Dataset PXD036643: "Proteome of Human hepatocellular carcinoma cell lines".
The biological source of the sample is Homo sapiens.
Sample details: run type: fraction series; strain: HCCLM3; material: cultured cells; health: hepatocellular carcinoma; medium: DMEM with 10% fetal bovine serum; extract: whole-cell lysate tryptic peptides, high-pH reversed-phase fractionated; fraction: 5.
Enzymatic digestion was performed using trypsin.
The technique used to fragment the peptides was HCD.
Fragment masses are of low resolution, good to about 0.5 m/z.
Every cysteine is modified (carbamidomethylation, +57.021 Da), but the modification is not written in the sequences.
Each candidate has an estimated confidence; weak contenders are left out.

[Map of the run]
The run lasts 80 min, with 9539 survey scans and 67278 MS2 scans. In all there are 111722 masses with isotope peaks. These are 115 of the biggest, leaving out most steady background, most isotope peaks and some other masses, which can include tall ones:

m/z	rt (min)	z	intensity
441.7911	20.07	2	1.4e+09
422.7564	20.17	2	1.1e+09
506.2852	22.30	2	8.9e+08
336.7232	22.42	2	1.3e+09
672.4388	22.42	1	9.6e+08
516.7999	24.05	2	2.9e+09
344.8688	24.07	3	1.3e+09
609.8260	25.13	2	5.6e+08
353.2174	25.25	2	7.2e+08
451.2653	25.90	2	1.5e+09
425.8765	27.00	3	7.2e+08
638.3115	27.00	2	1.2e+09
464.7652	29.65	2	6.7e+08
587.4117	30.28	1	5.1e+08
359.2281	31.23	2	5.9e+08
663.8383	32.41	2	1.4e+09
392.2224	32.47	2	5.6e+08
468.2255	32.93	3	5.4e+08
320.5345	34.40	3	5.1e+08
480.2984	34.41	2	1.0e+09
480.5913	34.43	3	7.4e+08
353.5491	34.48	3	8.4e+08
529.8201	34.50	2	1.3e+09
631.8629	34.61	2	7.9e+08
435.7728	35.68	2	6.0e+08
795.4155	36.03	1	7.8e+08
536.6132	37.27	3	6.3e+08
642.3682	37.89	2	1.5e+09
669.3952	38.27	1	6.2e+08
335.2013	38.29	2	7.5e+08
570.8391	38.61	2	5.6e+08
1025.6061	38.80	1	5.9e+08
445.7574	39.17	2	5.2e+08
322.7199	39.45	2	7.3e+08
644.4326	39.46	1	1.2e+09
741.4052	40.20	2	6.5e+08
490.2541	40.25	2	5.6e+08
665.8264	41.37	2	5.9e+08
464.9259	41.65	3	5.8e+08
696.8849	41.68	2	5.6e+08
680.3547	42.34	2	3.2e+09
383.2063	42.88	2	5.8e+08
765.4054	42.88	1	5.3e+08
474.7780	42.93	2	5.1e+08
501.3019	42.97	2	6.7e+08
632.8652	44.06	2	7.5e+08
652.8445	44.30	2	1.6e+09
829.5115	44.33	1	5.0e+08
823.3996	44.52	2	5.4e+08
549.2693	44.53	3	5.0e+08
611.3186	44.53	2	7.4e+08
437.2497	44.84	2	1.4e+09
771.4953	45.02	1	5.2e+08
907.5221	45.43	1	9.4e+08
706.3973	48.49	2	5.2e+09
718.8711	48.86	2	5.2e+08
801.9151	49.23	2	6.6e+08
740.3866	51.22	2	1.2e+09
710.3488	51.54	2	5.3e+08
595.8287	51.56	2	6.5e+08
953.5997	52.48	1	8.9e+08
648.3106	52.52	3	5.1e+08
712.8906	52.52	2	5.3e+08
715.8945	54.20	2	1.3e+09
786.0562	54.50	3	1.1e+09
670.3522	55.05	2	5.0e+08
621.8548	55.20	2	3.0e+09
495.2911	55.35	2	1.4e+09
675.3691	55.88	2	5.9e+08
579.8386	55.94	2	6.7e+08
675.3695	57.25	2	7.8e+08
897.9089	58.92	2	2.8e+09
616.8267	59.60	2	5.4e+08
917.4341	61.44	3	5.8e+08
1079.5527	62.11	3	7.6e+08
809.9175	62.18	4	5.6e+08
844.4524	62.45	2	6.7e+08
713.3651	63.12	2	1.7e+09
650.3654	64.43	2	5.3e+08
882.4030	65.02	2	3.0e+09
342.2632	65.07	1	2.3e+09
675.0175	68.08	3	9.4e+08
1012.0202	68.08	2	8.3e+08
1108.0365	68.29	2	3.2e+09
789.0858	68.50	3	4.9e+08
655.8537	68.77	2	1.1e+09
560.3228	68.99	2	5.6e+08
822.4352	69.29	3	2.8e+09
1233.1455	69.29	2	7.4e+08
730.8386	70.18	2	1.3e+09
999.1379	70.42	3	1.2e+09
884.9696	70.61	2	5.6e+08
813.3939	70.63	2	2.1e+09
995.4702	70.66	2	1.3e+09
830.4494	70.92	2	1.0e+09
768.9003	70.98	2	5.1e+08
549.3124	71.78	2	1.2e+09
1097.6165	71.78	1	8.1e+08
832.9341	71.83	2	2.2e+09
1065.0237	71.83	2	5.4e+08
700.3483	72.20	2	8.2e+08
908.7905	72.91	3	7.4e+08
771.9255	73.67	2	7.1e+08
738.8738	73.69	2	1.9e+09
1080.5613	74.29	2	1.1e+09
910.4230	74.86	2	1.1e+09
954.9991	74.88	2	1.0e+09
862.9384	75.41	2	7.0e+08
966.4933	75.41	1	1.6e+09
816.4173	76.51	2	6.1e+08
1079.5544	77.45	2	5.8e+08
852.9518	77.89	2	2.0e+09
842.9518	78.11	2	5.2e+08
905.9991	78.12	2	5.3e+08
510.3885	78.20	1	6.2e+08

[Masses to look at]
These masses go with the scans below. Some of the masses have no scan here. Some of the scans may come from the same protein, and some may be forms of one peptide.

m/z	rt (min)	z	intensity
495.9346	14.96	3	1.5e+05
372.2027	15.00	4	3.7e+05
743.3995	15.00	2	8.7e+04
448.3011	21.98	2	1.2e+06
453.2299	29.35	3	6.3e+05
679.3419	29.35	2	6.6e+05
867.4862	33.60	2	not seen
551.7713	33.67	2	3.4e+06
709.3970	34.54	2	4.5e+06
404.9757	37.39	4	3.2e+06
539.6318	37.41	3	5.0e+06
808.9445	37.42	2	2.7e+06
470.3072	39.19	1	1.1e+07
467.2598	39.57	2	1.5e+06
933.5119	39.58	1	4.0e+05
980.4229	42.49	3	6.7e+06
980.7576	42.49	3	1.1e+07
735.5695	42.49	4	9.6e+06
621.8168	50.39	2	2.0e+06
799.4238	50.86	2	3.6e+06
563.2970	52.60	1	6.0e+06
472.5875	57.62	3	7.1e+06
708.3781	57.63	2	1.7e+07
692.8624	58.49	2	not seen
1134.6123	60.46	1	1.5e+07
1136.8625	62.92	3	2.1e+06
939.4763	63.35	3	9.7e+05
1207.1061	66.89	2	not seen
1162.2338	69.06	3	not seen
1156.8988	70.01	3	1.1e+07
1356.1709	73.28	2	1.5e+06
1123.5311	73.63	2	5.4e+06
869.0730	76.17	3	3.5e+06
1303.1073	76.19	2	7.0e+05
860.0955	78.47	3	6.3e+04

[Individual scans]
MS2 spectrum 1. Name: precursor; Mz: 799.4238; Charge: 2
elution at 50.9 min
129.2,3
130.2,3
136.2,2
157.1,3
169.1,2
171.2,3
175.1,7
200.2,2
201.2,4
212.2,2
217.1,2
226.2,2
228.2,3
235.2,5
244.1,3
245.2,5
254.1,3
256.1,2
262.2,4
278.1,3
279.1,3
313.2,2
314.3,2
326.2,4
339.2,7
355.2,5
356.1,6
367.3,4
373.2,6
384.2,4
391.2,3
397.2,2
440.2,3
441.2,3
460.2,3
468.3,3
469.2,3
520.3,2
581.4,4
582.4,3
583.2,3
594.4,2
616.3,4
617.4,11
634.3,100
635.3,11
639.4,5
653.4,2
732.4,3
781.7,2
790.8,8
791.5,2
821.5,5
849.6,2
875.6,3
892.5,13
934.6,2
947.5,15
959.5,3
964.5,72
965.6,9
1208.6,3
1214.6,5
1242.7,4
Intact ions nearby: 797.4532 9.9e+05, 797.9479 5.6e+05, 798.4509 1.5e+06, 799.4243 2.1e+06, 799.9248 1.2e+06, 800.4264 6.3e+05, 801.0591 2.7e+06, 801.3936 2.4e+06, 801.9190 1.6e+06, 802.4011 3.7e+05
Call: RGGIPASPIDPFQSR
Reliability: high, 99%
From: E3 ubiquitin-protein ligase TRIM47 (TRIM47, Q96LD4)
What each peak is:
129.2: a1
157.1: y1-H2O
175.1: y1
244.1: y2-H2O
245.2: y2-NH3
254.1: b3-NH3
262.2: y2
367.3: b4-NH3
373.2: y3-NH3
384.2: b4
520.3: y4-NH3
616.3: y5-H2O
617.4: y5-NH3
634.3: y5
635.3: y5 M+1
639.4: b7
732.4: y6-NH3
821.5: a9
849.6: b9
947.5: b10-NH3
959.5: y8
964.5: b10
965.6: b10 M+1
1208.6: b12
1214.6: y11

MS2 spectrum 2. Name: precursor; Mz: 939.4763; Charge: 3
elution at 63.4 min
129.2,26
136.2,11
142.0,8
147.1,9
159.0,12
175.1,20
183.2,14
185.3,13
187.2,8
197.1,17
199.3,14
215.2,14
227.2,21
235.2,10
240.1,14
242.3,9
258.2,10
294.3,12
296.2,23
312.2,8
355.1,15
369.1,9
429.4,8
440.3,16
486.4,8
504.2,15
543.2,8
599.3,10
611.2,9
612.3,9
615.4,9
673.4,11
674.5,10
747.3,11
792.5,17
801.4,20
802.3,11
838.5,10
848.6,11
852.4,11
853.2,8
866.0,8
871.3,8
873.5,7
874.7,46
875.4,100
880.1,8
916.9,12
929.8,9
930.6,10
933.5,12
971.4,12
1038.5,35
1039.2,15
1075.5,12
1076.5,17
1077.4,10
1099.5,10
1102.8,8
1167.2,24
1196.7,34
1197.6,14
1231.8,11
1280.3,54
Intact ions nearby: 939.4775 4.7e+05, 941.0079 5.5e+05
Call: EQPEKEPELQQYVPQLQNNTILR with a sodium ion in place of a proton (+21.982 Da) (unlocalised)
Reliability: fairly high, 90%
From: Eukaryotic translation initiation factor 3 subunit A (EIF3A, Q14152)
What each peak is:
136.2: imm. Y
175.1: y1
240.1: b2-H2O
258.2: b2
355.1: b3
486.4: y8(2+) or b8-H2O(2+)
599.3: y5-NH3 or y10(2+)
838.5: b7
933.5: precursor-H2O(3+)
971.4: y8 or b8-H2O
1038.5: y17(2+)
1099.5: y9
1167.2: y19(2+)
1196.7: y10
1197.6: y10 M+1
1231.8: y20(2+)
1280.3: y21(2+)

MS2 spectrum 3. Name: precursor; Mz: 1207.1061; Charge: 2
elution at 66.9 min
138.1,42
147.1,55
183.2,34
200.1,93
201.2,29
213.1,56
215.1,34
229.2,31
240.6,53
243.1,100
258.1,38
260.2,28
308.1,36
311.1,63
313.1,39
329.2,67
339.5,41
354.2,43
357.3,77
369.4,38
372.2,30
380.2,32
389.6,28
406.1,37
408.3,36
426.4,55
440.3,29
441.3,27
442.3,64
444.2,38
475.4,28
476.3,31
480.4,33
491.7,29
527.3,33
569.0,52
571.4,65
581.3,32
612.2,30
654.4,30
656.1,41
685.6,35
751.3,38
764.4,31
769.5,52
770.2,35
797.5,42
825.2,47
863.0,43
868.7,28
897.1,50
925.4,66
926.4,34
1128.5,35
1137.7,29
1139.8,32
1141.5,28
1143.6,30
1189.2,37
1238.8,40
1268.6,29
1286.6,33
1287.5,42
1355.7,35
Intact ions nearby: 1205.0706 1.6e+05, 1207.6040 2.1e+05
Call: LEAQEMPSQLFTLGASEHSPLK
Reliability: high, 99%
From: Nectin-2 (NECTIN2, Q92692)
What each peak is:
147.1: y1
215.1: a2
243.1: b2
260.2: y2
357.3: y3
442.3: b4
444.2: y4
571.4: b5
581.3: y5
764.4: y14(2+)
797.5: y7
925.4: y9
926.4: y9 M+1
1139.8: y11
1141.5: y21-H2O(2+)
1268.6: y12-H2O
1286.6: y12

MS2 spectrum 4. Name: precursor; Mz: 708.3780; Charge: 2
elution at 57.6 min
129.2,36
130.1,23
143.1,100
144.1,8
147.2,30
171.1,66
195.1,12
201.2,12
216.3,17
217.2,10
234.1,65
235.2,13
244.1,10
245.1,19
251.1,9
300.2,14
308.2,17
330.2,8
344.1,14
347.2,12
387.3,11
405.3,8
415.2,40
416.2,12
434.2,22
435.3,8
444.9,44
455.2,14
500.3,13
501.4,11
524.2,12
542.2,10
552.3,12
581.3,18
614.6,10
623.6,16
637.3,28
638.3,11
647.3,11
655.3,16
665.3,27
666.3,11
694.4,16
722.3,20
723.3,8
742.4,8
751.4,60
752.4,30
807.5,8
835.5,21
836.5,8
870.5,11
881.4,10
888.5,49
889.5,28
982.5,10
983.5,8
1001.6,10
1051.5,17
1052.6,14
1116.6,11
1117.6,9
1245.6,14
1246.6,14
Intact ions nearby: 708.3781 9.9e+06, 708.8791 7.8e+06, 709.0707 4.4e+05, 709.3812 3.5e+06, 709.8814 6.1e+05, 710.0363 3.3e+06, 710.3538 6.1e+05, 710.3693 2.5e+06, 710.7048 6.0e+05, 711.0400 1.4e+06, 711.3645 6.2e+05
Call: AVEDIHGLFSLSK
Reliability: high, 99%
From: Eukaryotic translation initiation factor 3 subunit A (EIF3A, Q14152)
What each peak is:
129.2: y1-H2O
143.1: a2
147.2: y1
171.1: b2
234.1: y2
300.2: b3
330.2: y3-NH3
347.2: y3
387.3: a4
415.2: b4
434.2: y4
435.3: y4 M+1
444.9: y8(2+)
500.3: a5
581.3: y5
623.6: y11(2+)
637.3: a6
647.3: b6-H2O
665.3: b6
666.3: b6 M+1
694.4: y6
722.3: b7
723.3: b7 M+1
751.4: y7
752.4: y7 M+1
807.5: a8
835.5: b8
836.5: b8 M+1
870.5: y8-H2O
888.5: y8
889.5: y8 M+1
982.5: b9
1001.6: y9
1051.5: b10-H2O
1116.6: y10
1117.6: y10 M+1
1245.6: y11
1246.6: y11 M+1

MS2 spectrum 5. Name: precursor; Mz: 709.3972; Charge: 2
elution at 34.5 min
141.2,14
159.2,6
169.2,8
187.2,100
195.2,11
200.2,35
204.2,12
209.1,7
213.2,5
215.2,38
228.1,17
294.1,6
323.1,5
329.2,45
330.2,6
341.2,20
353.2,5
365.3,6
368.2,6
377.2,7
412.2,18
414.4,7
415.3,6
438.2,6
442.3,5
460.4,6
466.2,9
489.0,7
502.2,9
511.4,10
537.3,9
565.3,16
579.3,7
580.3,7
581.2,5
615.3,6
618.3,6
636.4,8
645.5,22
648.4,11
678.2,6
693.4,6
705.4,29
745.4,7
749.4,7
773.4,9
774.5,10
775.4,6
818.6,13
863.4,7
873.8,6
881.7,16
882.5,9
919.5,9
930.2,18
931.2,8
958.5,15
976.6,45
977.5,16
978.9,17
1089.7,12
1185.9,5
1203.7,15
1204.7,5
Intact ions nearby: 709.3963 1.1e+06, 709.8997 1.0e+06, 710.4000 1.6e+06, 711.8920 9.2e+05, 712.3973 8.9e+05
Call: TINIGTIGHVAHGK
Reliability: high, 99%
From: Eukaryotic translation initiation factor 2 subunit 3B (EIF2S3B, Q2VIR3) (or a close relative)
What each peak is:
187.2: a2
204.2: y2
215.2: b2
329.2: b3
341.2: y3
353.2: y7(2+)
412.2: y4
414.4: a4
442.3: b4
460.4: y9(2+)
489.0: y10(2+)
511.4: y5
636.4: b13(2+)
648.4: y6
705.4: y7
818.6: y8
919.5: y9
958.5: y10-H2O
976.6: y10
977.5: y10 M+1
1089.7: y11
1203.7: y12
1204.7: y12 M+1

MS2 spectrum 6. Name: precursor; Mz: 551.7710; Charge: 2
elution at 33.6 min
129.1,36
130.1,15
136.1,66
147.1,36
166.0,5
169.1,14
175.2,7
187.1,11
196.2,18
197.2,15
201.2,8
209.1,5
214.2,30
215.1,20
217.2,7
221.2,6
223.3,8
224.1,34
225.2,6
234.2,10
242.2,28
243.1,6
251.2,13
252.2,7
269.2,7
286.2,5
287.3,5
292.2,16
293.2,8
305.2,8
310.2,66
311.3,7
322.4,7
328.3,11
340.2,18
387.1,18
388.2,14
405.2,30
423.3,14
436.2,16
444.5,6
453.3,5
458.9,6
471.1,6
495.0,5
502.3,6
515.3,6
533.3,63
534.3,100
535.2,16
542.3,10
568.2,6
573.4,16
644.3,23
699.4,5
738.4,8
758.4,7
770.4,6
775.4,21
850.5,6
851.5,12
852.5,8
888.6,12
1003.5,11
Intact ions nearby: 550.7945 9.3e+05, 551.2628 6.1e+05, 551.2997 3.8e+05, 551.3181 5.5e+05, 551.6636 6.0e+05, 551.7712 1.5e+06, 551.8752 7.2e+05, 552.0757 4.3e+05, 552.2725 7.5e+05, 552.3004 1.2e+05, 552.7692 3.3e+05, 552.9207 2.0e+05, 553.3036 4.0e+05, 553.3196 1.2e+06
Call: HLLMCHYK selected as M+1
Reliability: fairly high, 90%
What each peak is:
129.1: y1-H2O
136.1: imm. Y
147.1: y1
223.3: a2
251.2: b2
292.2: y2-H2O
310.2: y2
328.3: b5(2+)
542.3: precursor-H2O(2+)
738.4: y5
851.5: y6
852.5: y6 M+1

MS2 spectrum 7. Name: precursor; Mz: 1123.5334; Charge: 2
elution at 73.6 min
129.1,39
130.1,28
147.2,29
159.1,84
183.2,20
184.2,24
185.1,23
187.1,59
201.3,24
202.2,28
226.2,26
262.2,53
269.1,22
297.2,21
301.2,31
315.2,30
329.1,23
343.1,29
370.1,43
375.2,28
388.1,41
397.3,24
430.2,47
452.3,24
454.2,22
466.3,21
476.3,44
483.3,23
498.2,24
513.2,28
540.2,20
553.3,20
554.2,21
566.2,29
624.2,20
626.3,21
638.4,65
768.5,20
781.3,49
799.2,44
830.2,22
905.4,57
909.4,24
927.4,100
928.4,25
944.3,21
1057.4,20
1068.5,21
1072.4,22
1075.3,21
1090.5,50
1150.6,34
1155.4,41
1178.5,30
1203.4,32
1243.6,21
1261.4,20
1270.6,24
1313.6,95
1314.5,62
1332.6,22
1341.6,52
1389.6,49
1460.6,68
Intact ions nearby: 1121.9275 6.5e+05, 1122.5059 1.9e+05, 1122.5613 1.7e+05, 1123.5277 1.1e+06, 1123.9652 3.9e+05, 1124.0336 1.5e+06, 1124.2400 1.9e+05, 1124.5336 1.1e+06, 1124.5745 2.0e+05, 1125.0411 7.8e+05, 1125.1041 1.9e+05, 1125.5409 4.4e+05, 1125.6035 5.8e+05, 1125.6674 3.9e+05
Call: unassigned

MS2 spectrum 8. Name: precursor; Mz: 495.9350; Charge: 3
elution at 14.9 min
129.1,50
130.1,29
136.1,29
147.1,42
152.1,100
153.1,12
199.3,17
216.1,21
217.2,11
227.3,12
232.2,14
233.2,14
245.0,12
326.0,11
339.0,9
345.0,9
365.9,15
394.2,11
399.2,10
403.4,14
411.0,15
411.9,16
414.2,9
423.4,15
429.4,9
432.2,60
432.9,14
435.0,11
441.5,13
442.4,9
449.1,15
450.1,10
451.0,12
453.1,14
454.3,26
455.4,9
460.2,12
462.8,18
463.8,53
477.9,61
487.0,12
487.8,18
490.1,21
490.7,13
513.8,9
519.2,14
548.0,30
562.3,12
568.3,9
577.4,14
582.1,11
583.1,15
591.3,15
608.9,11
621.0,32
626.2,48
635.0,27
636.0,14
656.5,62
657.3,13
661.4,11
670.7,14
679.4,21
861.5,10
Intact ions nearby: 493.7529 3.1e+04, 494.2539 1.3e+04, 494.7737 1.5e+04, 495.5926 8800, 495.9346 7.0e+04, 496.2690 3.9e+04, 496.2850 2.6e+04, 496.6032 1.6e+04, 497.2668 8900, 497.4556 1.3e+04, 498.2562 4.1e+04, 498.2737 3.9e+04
Call: RFTRPEHLGSSAK
Reliability: high, 98%
From: Ubiquitin carboxyl-terminal hydrolase 27 (USP27X, A6NNY8) (or a close relative)
What each peak is:
129.1: a1 or y1-H2O
147.1: y1
394.2: b6(2+)
449.1: y5
462.8: b7(2+)
490.1: precursor-H2O(3+)
548.0: b9(2+)
562.3: y6
591.3: b10(2+)
635.0: b11(2+)
656.5: y12-H2O(2+)
670.7: b12(2+)

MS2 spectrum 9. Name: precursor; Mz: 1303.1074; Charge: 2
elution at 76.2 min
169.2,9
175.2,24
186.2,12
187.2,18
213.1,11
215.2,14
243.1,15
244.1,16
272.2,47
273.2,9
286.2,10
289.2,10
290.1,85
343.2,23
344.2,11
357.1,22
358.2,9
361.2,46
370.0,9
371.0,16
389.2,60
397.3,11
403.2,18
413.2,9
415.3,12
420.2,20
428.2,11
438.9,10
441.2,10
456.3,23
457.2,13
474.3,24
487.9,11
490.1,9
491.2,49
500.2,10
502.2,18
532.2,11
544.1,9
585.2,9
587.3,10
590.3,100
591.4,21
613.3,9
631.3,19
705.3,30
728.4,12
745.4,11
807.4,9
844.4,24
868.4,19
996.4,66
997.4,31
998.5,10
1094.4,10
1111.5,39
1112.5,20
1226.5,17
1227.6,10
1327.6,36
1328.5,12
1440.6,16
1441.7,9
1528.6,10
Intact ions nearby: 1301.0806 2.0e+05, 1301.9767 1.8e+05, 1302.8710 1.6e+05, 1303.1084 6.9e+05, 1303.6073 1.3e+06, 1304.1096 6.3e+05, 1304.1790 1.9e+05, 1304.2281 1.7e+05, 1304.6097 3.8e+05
Call: SSDVLENVFSSLTDDKYDVAMNR
Reliability: high, 99%
From: Golgi phosphoprotein 3-like (GOLPH3L, Q9H4A5)
What each peak is:
175.2: y1 or b2
289.2: y2
290.1: b3
361.2: a4
371.0: b4-H2O
389.2: b4
403.2: y3-NH3
420.2: y3
491.2: y4
502.2: b5
590.3: y5
591.4: y5 M+1
613.3: b6-H2O
631.3: b6
705.3: y6
728.4: b7-NH3
745.4: b7
844.4: b8
868.4: y7
996.4: y8
997.4: y8 M+1
1094.4: y9-NH3
1111.5: y9
1112.5: y9 M+1
1226.5: y10
1227.6: y10 M+1
1327.6: y11
1328.5: y11 M+1
1440.6: y12
1441.7: y12 M+1

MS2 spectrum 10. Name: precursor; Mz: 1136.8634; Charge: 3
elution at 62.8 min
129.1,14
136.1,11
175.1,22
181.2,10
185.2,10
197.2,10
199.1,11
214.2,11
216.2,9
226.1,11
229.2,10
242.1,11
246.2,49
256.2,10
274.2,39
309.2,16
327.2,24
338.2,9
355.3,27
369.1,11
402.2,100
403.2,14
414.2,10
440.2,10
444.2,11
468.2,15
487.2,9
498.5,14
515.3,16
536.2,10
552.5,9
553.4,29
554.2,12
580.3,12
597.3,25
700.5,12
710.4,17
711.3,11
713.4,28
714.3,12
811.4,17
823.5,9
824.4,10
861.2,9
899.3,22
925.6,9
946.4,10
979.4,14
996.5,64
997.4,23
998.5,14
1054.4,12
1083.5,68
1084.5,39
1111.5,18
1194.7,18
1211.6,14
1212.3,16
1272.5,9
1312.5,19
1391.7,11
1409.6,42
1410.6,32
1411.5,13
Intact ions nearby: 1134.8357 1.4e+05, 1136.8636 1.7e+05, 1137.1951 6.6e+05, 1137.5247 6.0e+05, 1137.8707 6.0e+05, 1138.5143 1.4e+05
Call: CLQIPEKLELTNETSENPTQSPWCSQYR
Reliability: high, 98%
From: Mitotic checkpoint serine/threonine-protein kinase BUB1 beta (BUB1B, O60566)
What each peak is:
136.1: imm. Y
175.1: y1
246.2: a2
256.2: b2-H2O
274.2: b2
338.2: y2
402.2: b3
403.2: b3 M+1
515.3: b4
536.2: y4-NH3
553.4: y4
554.2: y4 M+1
713.4: y5 or a6
899.3: y6
979.4: y7-NH3
996.5: y7
997.4: y7 M+1
1083.5: y8
1084.5: y8 M+1
1111.5: b9
1211.6: y9
1312.5: y10
1409.6: y11
1410.6: y11 M+1

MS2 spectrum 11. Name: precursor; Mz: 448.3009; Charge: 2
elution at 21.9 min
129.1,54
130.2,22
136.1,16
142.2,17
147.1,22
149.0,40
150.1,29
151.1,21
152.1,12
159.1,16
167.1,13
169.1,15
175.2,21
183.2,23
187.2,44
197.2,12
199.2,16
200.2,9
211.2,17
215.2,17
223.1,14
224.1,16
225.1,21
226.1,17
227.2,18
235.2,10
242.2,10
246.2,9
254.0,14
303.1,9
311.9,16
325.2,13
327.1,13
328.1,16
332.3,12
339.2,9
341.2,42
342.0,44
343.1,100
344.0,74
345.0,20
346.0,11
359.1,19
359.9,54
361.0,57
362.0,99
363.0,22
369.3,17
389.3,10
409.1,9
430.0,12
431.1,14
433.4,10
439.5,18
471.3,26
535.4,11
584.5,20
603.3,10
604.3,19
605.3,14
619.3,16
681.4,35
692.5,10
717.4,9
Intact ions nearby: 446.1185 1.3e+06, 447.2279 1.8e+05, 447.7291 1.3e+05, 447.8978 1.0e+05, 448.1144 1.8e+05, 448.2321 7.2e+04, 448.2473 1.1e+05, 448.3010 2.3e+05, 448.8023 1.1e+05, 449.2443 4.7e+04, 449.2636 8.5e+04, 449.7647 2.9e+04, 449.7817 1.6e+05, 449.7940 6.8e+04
Call: LTPLKPVK
Reliability: high, 99%
From: Store-operated calcium entry regulator STIMATE (STIMATE, Q86TL2)
What each peak is:
129.1: y1-H2O
147.1: y1
187.2: a2
197.2: b2-H2O
215.2: b2
246.2: y2
325.2: y3-H2O
341.2: y6(2+)
343.1: y3
439.5: precursor-H2O(2+)
471.3: y4
584.5: y5
681.4: y6

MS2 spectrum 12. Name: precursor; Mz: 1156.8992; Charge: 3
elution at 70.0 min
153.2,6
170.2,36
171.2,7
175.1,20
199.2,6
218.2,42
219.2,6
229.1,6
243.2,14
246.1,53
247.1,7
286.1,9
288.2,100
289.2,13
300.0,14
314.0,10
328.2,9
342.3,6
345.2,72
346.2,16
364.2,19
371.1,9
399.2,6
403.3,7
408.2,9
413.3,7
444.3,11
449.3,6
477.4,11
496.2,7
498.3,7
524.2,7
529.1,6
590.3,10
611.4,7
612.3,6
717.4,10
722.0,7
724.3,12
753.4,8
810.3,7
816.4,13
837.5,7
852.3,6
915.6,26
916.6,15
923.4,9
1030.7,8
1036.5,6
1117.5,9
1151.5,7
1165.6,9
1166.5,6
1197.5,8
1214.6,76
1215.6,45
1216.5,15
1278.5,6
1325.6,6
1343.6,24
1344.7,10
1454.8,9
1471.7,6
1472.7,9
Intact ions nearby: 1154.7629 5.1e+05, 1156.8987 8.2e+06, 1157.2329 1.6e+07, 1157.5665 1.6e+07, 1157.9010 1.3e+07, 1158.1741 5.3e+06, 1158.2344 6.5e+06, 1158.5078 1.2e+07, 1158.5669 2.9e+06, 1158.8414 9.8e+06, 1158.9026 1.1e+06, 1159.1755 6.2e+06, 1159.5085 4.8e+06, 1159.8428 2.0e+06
Call: NMVVNQAQSCPEHIIYIQEPSDVVNSLDLR
Reliability: fairly high, 90%
From: Integrin alpha-2 (ITGA2, P17301)
What each peak is:
175.1: y1
218.2: a2
229.1: b2-NH3
246.1: b2
288.2: y2
328.2: b3-NH3
345.2: b3
403.3: y3
444.3: b4
498.3: y4-H2O
717.4: y6
816.4: y7
915.6: y8
916.6: y8 M+1
1030.7: y9
1117.5: y10
1197.5: y11-NH3
1214.6: y11
1215.6: y11 M+1
1325.6: y12-H2O
1343.6: y12
1344.7: y12 M+1
1454.8: y13-NH3
1471.7: y13

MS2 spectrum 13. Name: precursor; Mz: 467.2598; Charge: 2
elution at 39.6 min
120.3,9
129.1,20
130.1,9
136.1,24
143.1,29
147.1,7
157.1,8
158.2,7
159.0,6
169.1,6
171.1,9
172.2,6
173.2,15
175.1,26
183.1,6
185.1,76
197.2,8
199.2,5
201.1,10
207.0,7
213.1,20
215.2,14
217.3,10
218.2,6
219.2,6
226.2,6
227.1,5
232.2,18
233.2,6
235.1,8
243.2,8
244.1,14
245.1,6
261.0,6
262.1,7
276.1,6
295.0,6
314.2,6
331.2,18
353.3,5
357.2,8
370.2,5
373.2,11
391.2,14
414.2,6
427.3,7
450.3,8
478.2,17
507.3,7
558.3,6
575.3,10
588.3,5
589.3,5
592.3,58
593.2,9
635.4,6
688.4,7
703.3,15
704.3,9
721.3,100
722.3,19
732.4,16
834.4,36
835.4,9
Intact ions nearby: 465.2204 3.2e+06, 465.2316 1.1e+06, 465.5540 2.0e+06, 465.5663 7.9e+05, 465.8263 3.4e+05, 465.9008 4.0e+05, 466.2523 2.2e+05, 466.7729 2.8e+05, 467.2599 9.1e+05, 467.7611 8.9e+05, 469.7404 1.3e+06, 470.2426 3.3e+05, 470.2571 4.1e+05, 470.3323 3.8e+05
Call: VLENFVGR
Reliability: high, 99%
From: Dynamin-2 (DNM2, P50570) (or a close relative)
What each peak is:
157.1: y1-H2O
175.1: y1
185.1: a2
213.1: b2
215.2: y2-NH3
232.2: y2
331.2: y3
478.2: y4
575.3: a5 or y5-NH3
592.3: y5
593.2: y5 M+1
703.3: y6-H2O
721.3: y6
722.3: y6 M+1
834.4: y7
835.4: y7 M+1

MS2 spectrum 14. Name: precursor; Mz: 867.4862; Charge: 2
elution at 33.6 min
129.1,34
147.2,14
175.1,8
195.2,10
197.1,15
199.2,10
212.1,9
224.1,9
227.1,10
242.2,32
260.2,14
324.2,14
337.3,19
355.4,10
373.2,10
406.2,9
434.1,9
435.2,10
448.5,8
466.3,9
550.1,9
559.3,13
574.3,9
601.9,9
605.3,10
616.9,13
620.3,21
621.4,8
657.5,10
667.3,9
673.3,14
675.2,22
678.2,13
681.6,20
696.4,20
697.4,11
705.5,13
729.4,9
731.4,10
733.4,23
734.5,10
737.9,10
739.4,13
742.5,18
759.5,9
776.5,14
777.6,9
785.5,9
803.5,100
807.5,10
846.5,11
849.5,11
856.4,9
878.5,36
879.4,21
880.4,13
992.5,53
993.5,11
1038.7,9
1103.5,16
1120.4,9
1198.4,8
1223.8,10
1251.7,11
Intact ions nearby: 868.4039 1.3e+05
Call: KLLQMQPAQHGEIIK
Reliability: high, 99%
From: AP-3 complex subunit beta-1 (AP3B1, O00203) (or a close relative)
What each peak is:
129.1: y1-H2O
147.2: y1
224.1: b2-H2O
242.2: b2
260.2: y2
337.3: b3-H2O
373.2: y3
448.5: y8(2+)
466.3: b4-NH3
559.3: y5
696.4: y6
697.4: y6 M+1
737.9: b13(2+) or y13-H2O(2+)
742.5: b6
803.5: y14(2+)
807.5: y7-NH3
878.5: y8-NH3
879.4: y8-NH3 M+1
992.5: y9
993.5: y9 M+1
1251.7: y11

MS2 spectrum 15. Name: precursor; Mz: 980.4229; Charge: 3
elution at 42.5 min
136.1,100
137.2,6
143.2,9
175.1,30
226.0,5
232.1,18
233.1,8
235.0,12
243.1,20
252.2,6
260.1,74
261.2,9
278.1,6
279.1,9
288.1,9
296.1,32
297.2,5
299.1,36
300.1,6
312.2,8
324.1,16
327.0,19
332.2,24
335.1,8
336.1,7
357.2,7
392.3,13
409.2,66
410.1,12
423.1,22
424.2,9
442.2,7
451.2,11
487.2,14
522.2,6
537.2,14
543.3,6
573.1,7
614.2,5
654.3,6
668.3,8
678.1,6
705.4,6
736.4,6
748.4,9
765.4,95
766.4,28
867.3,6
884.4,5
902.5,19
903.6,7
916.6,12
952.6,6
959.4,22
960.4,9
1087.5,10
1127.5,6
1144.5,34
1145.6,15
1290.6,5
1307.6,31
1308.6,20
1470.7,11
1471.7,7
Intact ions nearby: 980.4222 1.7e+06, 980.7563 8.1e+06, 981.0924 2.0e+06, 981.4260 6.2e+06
Call: VCYYYDGDVGNYYYGQGHPMKPHR
Reliability: high, 99%
From: Histone deacetylase 1 (HDAC1, Q13547)
What each peak is:
136.1: imm. Y
175.1: y1
232.1: a2
243.1: b2-NH3
260.1: b2
312.2: y2
392.3: y3-NH3
409.2: y3
410.1: y3 M+1
423.1: b3
424.2: b3 M+1
537.2: y4
668.3: y5
748.4: y6-NH3
765.4: y6
766.4: y6 M+1
884.4: y7-H2O
902.5: y7
903.6: y7 M+1
952.6: y16(2+)
959.4: y8
960.4: y8 M+1
1087.5: y9
1144.5: y10
1145.6: y10 M+1
1290.6: y11-NH3
1307.6: y11
1308.6: y11 M+1
1470.7: y12
1471.7: y12 M+1

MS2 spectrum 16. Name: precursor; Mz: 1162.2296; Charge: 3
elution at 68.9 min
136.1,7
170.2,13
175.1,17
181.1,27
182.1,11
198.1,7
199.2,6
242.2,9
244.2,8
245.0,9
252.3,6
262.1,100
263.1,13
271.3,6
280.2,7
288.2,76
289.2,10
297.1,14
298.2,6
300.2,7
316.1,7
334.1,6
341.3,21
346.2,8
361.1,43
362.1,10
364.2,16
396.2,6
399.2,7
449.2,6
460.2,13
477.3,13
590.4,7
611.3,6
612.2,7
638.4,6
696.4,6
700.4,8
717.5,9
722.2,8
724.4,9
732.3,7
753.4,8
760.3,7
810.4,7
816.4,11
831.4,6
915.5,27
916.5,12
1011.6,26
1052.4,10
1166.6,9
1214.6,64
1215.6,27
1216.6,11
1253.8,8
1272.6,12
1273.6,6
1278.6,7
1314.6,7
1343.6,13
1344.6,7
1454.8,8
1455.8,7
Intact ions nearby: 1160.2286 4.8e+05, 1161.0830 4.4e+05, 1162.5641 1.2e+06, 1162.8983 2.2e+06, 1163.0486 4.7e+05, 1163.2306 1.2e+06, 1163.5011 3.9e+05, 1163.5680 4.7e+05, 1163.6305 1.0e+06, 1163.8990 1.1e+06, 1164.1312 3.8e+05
Relative to scan 12, this peptide measures about 15.99 Da heavier. Recurring here: scan 12's y1, y2, y6, y7, y8, y11 and y12. Shifted by that mass: that scan's b2 to 262.1, b3 to 361.1, b4 to 460.2.
Call: NM[+15.9949]VVNQAQSCPEHIIYIQEPSDVVNSLDLR
Reliability: fairly high, 90%
From: Integrin alpha-2 (ITGA2, P17301)
What each peak is:
136.1: imm. Y
175.1: y1
181.1: b3(2+)
245.0: b2-NH3
262.1: b2
288.2: y2
361.1: b3
362.1: b3 M+1
460.2: b4
700.4: y6-NH3
717.5: y6
816.4: y7
915.5: y8
916.5: y8 M+1
1214.6: y11
1215.6: y11 M+1
1343.6: y12
1344.6: y12 M+1
1454.8: y13-NH3
1455.8: y13-NH3 M+1

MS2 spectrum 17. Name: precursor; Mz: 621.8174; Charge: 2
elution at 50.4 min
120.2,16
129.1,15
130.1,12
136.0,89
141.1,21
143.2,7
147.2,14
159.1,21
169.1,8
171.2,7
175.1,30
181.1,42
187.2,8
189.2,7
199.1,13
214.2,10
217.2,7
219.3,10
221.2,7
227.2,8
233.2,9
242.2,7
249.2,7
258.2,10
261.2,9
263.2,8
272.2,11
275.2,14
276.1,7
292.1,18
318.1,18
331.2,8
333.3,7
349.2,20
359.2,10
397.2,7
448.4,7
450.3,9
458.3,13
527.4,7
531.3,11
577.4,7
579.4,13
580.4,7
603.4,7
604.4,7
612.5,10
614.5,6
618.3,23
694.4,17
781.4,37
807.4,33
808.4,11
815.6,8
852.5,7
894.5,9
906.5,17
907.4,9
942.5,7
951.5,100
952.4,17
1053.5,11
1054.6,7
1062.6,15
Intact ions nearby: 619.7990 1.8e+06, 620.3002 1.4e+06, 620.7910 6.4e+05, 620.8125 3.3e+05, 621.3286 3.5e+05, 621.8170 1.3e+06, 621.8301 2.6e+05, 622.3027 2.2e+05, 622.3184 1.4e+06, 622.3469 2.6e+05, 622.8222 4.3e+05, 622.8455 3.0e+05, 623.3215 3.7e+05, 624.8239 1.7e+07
Call: YQGLYCVAIR
Reliability: high, 99%
From: 26S proteasome non-ATPase regulatory subunit 6 (PSMD6, Q15008)
What each peak is:
175.1: y1
275.2: b2-NH3
292.1: b2
331.2: b3-H2O
349.2: b3
359.2: y3
458.3: y4
618.3: y5
781.4: y6
894.5: y7
951.5: y8
952.4: y8 M+1

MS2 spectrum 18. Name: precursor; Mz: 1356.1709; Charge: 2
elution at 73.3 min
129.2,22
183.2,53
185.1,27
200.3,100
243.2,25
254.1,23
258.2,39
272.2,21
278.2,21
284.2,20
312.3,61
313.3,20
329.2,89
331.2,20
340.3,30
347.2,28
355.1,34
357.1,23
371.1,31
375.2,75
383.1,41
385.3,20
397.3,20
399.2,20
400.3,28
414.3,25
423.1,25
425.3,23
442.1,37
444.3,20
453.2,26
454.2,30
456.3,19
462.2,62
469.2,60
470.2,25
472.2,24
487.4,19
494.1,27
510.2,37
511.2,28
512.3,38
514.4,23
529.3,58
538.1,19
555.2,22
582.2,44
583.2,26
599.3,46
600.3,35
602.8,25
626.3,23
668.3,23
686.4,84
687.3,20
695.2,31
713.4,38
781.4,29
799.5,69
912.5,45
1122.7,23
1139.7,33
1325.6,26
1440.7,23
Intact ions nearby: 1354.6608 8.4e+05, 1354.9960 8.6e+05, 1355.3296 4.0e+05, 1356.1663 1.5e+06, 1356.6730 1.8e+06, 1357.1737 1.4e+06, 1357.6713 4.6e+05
Call: AQELSALLGCEVDADQVILSHSPMK
Reliability: high, 99%
From: Haloacid dehalogenase-like hydrolase domain-containing 5 (HDHD5, Q9BXW7)
What each peak is:
200.3: b2
278.2: y2
329.2: b3
357.1: y3-H2O
375.2: y3
414.3: a4
425.3: b4-NH3
442.1: b4
444.3: y4-H2O
462.2: y4
512.3: b5-NH3
529.3: b5
599.3: y5
668.3: y6-H2O
686.4: y6
687.3: y6 M+1
713.4: b7
781.4: y7-H2O
799.5: y7
912.5: y8
1122.7: y10-NH3
1139.7: y10
1325.6: y12
1440.7: y13

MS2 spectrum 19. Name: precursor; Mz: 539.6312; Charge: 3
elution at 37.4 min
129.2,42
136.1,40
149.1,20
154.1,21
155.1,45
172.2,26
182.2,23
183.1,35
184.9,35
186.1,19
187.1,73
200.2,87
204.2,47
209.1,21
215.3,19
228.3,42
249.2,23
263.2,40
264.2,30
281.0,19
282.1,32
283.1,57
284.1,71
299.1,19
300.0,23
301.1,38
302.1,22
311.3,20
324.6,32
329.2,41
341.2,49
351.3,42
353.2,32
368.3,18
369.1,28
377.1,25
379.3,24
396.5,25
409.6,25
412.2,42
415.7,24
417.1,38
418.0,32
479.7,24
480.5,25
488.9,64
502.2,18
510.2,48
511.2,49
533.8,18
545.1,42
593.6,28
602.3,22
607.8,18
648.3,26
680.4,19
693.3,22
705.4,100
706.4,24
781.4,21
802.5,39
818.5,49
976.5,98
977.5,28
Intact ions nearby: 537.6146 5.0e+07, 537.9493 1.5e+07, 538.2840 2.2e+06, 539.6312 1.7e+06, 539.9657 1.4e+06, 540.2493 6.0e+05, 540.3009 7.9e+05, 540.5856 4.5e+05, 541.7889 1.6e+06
Compared with scan 5, this peptide measures about 199.09 Da heavier. Recurring here: scan 5's y4, y5, y6, y7, y7(2+), y8, y10 and y10(2+).
Call: QATINIGTIGHVAHGK
Reliability: high, 99%
From: Eukaryotic translation initiation factor 2 subunit 3B (EIF2S3B, Q2VIR3) (or a close relative)
What each peak is:
172.2: a2
200.2: b2
204.2: y2
283.1: b3-H2O
284.1: b3-NH3
301.1: b3
324.6: y6(2+)
341.2: y3
353.2: y7(2+)
412.2: y4
479.7: y10-H2O(2+)
488.9: y10(2+)
510.2: b5-H2O
511.2: y5
533.8: precursor-H2O(3+)
602.3: y12(2+)
648.3: y6
680.4: b7-H2O
705.4: y7
706.4: y7 M+1
781.4: b8-H2O
818.5: y8
976.5: y10
977.5: y10 M+1

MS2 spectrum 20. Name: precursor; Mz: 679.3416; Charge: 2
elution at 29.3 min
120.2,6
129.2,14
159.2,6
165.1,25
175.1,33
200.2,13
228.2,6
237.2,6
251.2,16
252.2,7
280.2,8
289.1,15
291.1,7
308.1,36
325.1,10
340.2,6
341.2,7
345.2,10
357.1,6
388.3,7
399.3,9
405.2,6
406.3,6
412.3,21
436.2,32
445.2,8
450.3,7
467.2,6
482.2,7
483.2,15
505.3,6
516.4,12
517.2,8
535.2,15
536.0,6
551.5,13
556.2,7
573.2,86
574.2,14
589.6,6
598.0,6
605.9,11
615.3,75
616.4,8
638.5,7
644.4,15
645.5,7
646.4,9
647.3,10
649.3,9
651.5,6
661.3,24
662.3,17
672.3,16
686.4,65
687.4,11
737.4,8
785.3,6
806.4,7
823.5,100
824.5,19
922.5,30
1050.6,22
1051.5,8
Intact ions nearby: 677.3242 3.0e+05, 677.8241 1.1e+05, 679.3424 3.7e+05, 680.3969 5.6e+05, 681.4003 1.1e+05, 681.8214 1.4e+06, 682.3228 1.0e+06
Call: FCQVHLGAAAQR
Reliability: high, 99%
From: Calcineurin-binding protein cabin-1 (CABIN1, Q9Y6J0)
What each peak is:
175.1: y1
280.2: a2
291.1: b2-NH3
308.1: b2
357.1: y3-NH3
412.3: y8(2+)
436.2: b3
445.2: y4
516.4: y5
535.2: b4
536.0: b4 M+1
573.2: y6
574.2: y6 M+1
605.9: y11(2+)
644.4: a5
672.3: b5
686.4: y7
687.4: y7 M+1
785.3: b6
806.4: y8-NH3
823.5: y8
824.5: y8 M+1
922.5: y9
1050.6: y10
1051.5: y10 M+1

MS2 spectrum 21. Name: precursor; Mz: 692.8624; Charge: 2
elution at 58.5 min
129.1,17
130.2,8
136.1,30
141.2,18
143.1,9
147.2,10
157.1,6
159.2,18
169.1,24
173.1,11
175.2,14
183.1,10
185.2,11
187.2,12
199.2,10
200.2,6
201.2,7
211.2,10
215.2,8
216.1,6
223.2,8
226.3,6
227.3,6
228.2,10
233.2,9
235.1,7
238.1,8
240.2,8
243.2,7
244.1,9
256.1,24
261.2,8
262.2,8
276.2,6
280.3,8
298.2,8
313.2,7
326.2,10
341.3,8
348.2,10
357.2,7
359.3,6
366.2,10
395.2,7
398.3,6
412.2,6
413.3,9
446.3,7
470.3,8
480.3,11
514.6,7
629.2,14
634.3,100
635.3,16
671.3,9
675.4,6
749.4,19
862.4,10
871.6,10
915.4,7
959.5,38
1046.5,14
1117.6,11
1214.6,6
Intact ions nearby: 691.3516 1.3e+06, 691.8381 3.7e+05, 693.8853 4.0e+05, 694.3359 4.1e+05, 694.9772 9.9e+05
Compared with scan 1, this peptide measures about 213.12 Da lighter. The peaks in common include scan 1's y1, y2, y5, y8 and y11.
Call: GIPASPIDPFQSR
Reliability: high, 99%
From: E3 ubiquitin-protein ligase TRIM47 (TRIM47, Q96LD4)
What each peak is:
143.1: a2
157.1: y1-H2O
175.2: y1
240.2: a3
244.1: y2-H2O
262.2: y2
366.2: y6-H2O(2+)
398.3: a5
480.3: y8(2+)
634.3: y5
635.3: y5 M+1
749.4: y6
862.4: y7
959.5: y8
1046.5: y9
1117.6: y10
1214.6: y11

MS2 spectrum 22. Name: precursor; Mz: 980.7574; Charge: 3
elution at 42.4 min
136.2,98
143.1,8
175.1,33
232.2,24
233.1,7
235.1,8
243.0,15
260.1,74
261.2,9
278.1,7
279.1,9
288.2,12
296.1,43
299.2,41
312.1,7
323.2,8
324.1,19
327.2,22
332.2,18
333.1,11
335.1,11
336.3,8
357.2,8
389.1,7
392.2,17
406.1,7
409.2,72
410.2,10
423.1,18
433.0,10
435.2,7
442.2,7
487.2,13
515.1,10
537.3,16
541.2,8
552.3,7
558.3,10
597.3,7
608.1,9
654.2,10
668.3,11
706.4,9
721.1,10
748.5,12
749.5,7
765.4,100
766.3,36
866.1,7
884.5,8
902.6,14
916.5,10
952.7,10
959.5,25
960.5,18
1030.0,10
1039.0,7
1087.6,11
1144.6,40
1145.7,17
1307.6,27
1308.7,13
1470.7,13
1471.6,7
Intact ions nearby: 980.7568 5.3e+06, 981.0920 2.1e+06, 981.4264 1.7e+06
Call: VCYYYDGDVGNYYYGQGHPMKPHR selected as M+1
Reliability: fairly high, 85%
From: Histone deacetylase 1 (HDAC1, Q13547)
What each peak is:
136.2: imm. Y
175.1: y1
232.2: a2
260.1: b2
312.1: y2
392.2: y3-NH3
406.1: b3-NH3
409.2: y3
410.2: y3 M+1
423.1: b3
537.3: y4
668.3: y5
765.4: y6
766.3: y6 M+1
884.5: y7-H2O
902.6: y7
952.7: y16(2+)
959.5: y8
960.5: y8 M+1
1087.6: y9
1144.6: y10
1145.7: y10 M+1
1307.6: y11
1308.7: y11 M+1
1470.7: y12
1471.6: y12 M+1

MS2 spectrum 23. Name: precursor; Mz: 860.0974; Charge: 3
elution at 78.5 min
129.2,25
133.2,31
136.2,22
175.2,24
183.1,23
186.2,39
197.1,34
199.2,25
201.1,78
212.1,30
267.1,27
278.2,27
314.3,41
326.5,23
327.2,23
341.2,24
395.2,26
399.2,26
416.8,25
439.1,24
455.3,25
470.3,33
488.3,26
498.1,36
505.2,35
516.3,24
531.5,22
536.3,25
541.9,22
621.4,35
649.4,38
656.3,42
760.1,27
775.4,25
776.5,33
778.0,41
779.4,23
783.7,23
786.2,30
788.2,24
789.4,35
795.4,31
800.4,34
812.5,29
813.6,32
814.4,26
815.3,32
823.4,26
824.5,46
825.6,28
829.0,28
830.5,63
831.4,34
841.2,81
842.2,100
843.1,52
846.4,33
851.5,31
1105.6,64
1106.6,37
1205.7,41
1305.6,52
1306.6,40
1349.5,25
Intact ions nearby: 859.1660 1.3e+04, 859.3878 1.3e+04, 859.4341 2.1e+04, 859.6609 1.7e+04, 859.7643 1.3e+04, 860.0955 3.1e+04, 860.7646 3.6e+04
Call: no peptide assigned

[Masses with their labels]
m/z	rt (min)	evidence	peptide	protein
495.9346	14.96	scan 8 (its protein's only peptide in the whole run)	RFTRPEHLGSSAK	USP27X (or a close relative) (rests on one peptide)
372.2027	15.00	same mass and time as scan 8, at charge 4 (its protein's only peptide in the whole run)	RFTRPEHLGSSAK	USP27X (or a close relative) (rests on one peptide)
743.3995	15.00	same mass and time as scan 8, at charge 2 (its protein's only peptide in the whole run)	RFTRPEHLGSSAK	USP27X (or a close relative) (rests on one peptide)
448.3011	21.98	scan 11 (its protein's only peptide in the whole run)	LTPLKPVK	STIMATE (rests on one peptide)
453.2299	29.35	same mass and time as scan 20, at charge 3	FCQVHLGAAAQR	CABIN1
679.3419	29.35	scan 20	FCQVHLGAAAQR	CABIN1
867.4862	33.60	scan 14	KLLQMQPAQHGEIIK	AP3B1 (or a close relative)
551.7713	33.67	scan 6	HLLMCHYK selected as M+1	-
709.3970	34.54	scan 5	TINIGTIGHVAHGK	EIF2S3B (or a close relative)
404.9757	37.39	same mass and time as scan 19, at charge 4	QATINIGTIGHVAHGK	EIF2S3B (or a close relative)
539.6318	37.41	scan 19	QATINIGTIGHVAHGK	EIF2S3B (or a close relative)
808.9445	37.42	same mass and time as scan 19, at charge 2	QATINIGTIGHVAHGK	EIF2S3B (or a close relative)
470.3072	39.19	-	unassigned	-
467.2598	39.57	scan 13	VLENFVGR	DNM2 (or a close relative)
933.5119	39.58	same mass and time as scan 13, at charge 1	VLENFVGR	DNM2 (or a close relative)
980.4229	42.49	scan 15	VCYYYDGDVGNYYYGQGHPMKPHR	HDAC1
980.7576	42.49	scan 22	VCYYYDGDVGNYYYGQGHPMKPHR selected as M+1	HDAC1
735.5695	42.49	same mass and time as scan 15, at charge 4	VCYYYDGDVGNYYYGQGHPMKPHR	HDAC1
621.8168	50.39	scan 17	YQGLYCVAIR	PSMD6
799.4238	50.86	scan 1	RGGIPASPIDPFQSR	TRIM47
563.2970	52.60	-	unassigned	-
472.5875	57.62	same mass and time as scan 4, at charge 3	AVEDIHGLFSLSK	EIF3A
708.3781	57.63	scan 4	AVEDIHGLFSLSK	EIF3A
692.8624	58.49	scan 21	GIPASPIDPFQSR	TRIM47
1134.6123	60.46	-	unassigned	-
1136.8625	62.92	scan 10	CLQIPEKLELTNETSENPTQSPWCSQYR	BUB1B
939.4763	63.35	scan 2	EQPEKEPELQQYVPQLQNNTILR plus a sodium ion in place of a proton (+21.982 Da), site not determined	EIF3A
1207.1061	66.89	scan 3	LEAQEMPSQLFTLGASEHSPLK	NECTIN2
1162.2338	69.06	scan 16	NM[+15.9949]VVNQAQSCPEHIIYIQEPSDVVNSLDLR	ITGA2
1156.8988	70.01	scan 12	NMVVNQAQSCPEHIIYIQEPSDVVNSLDLR	ITGA2
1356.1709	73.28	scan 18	AQELSALLGCEVDADQVILSHSPMK	HDHD5
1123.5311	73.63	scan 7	unassigned	-
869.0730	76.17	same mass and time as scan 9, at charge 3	SSDVLENVFSSLTDDKYDVAMNR	GOLPH3L
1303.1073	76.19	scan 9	SSDVLENVFSSLTDDKYDVAMNR	GOLPH3L
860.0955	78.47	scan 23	unassigned	-

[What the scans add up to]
- Scans 1 and 21: 2 peptides of E3 ubiquitin-protein ligase TRIM47 (TRIM47, Q96LD4). These scans cover residues 582-596 of its 638 residues.
- Scans 2 and 4: 2 peptides of Eukaryotic translation initiation factor 3 subunit A (EIF3A, Q14152). These scans cover residues 252-264 and 416-438 of its 1382 residues.
- Scans 5 and 19: 2 peptides of Eukaryotic translation initiation factor 2 subunit 3B (EIF2S3B, Q2VIR3). These scans cover residues 39-54 of its 472 residues. Each could also come from a close relative.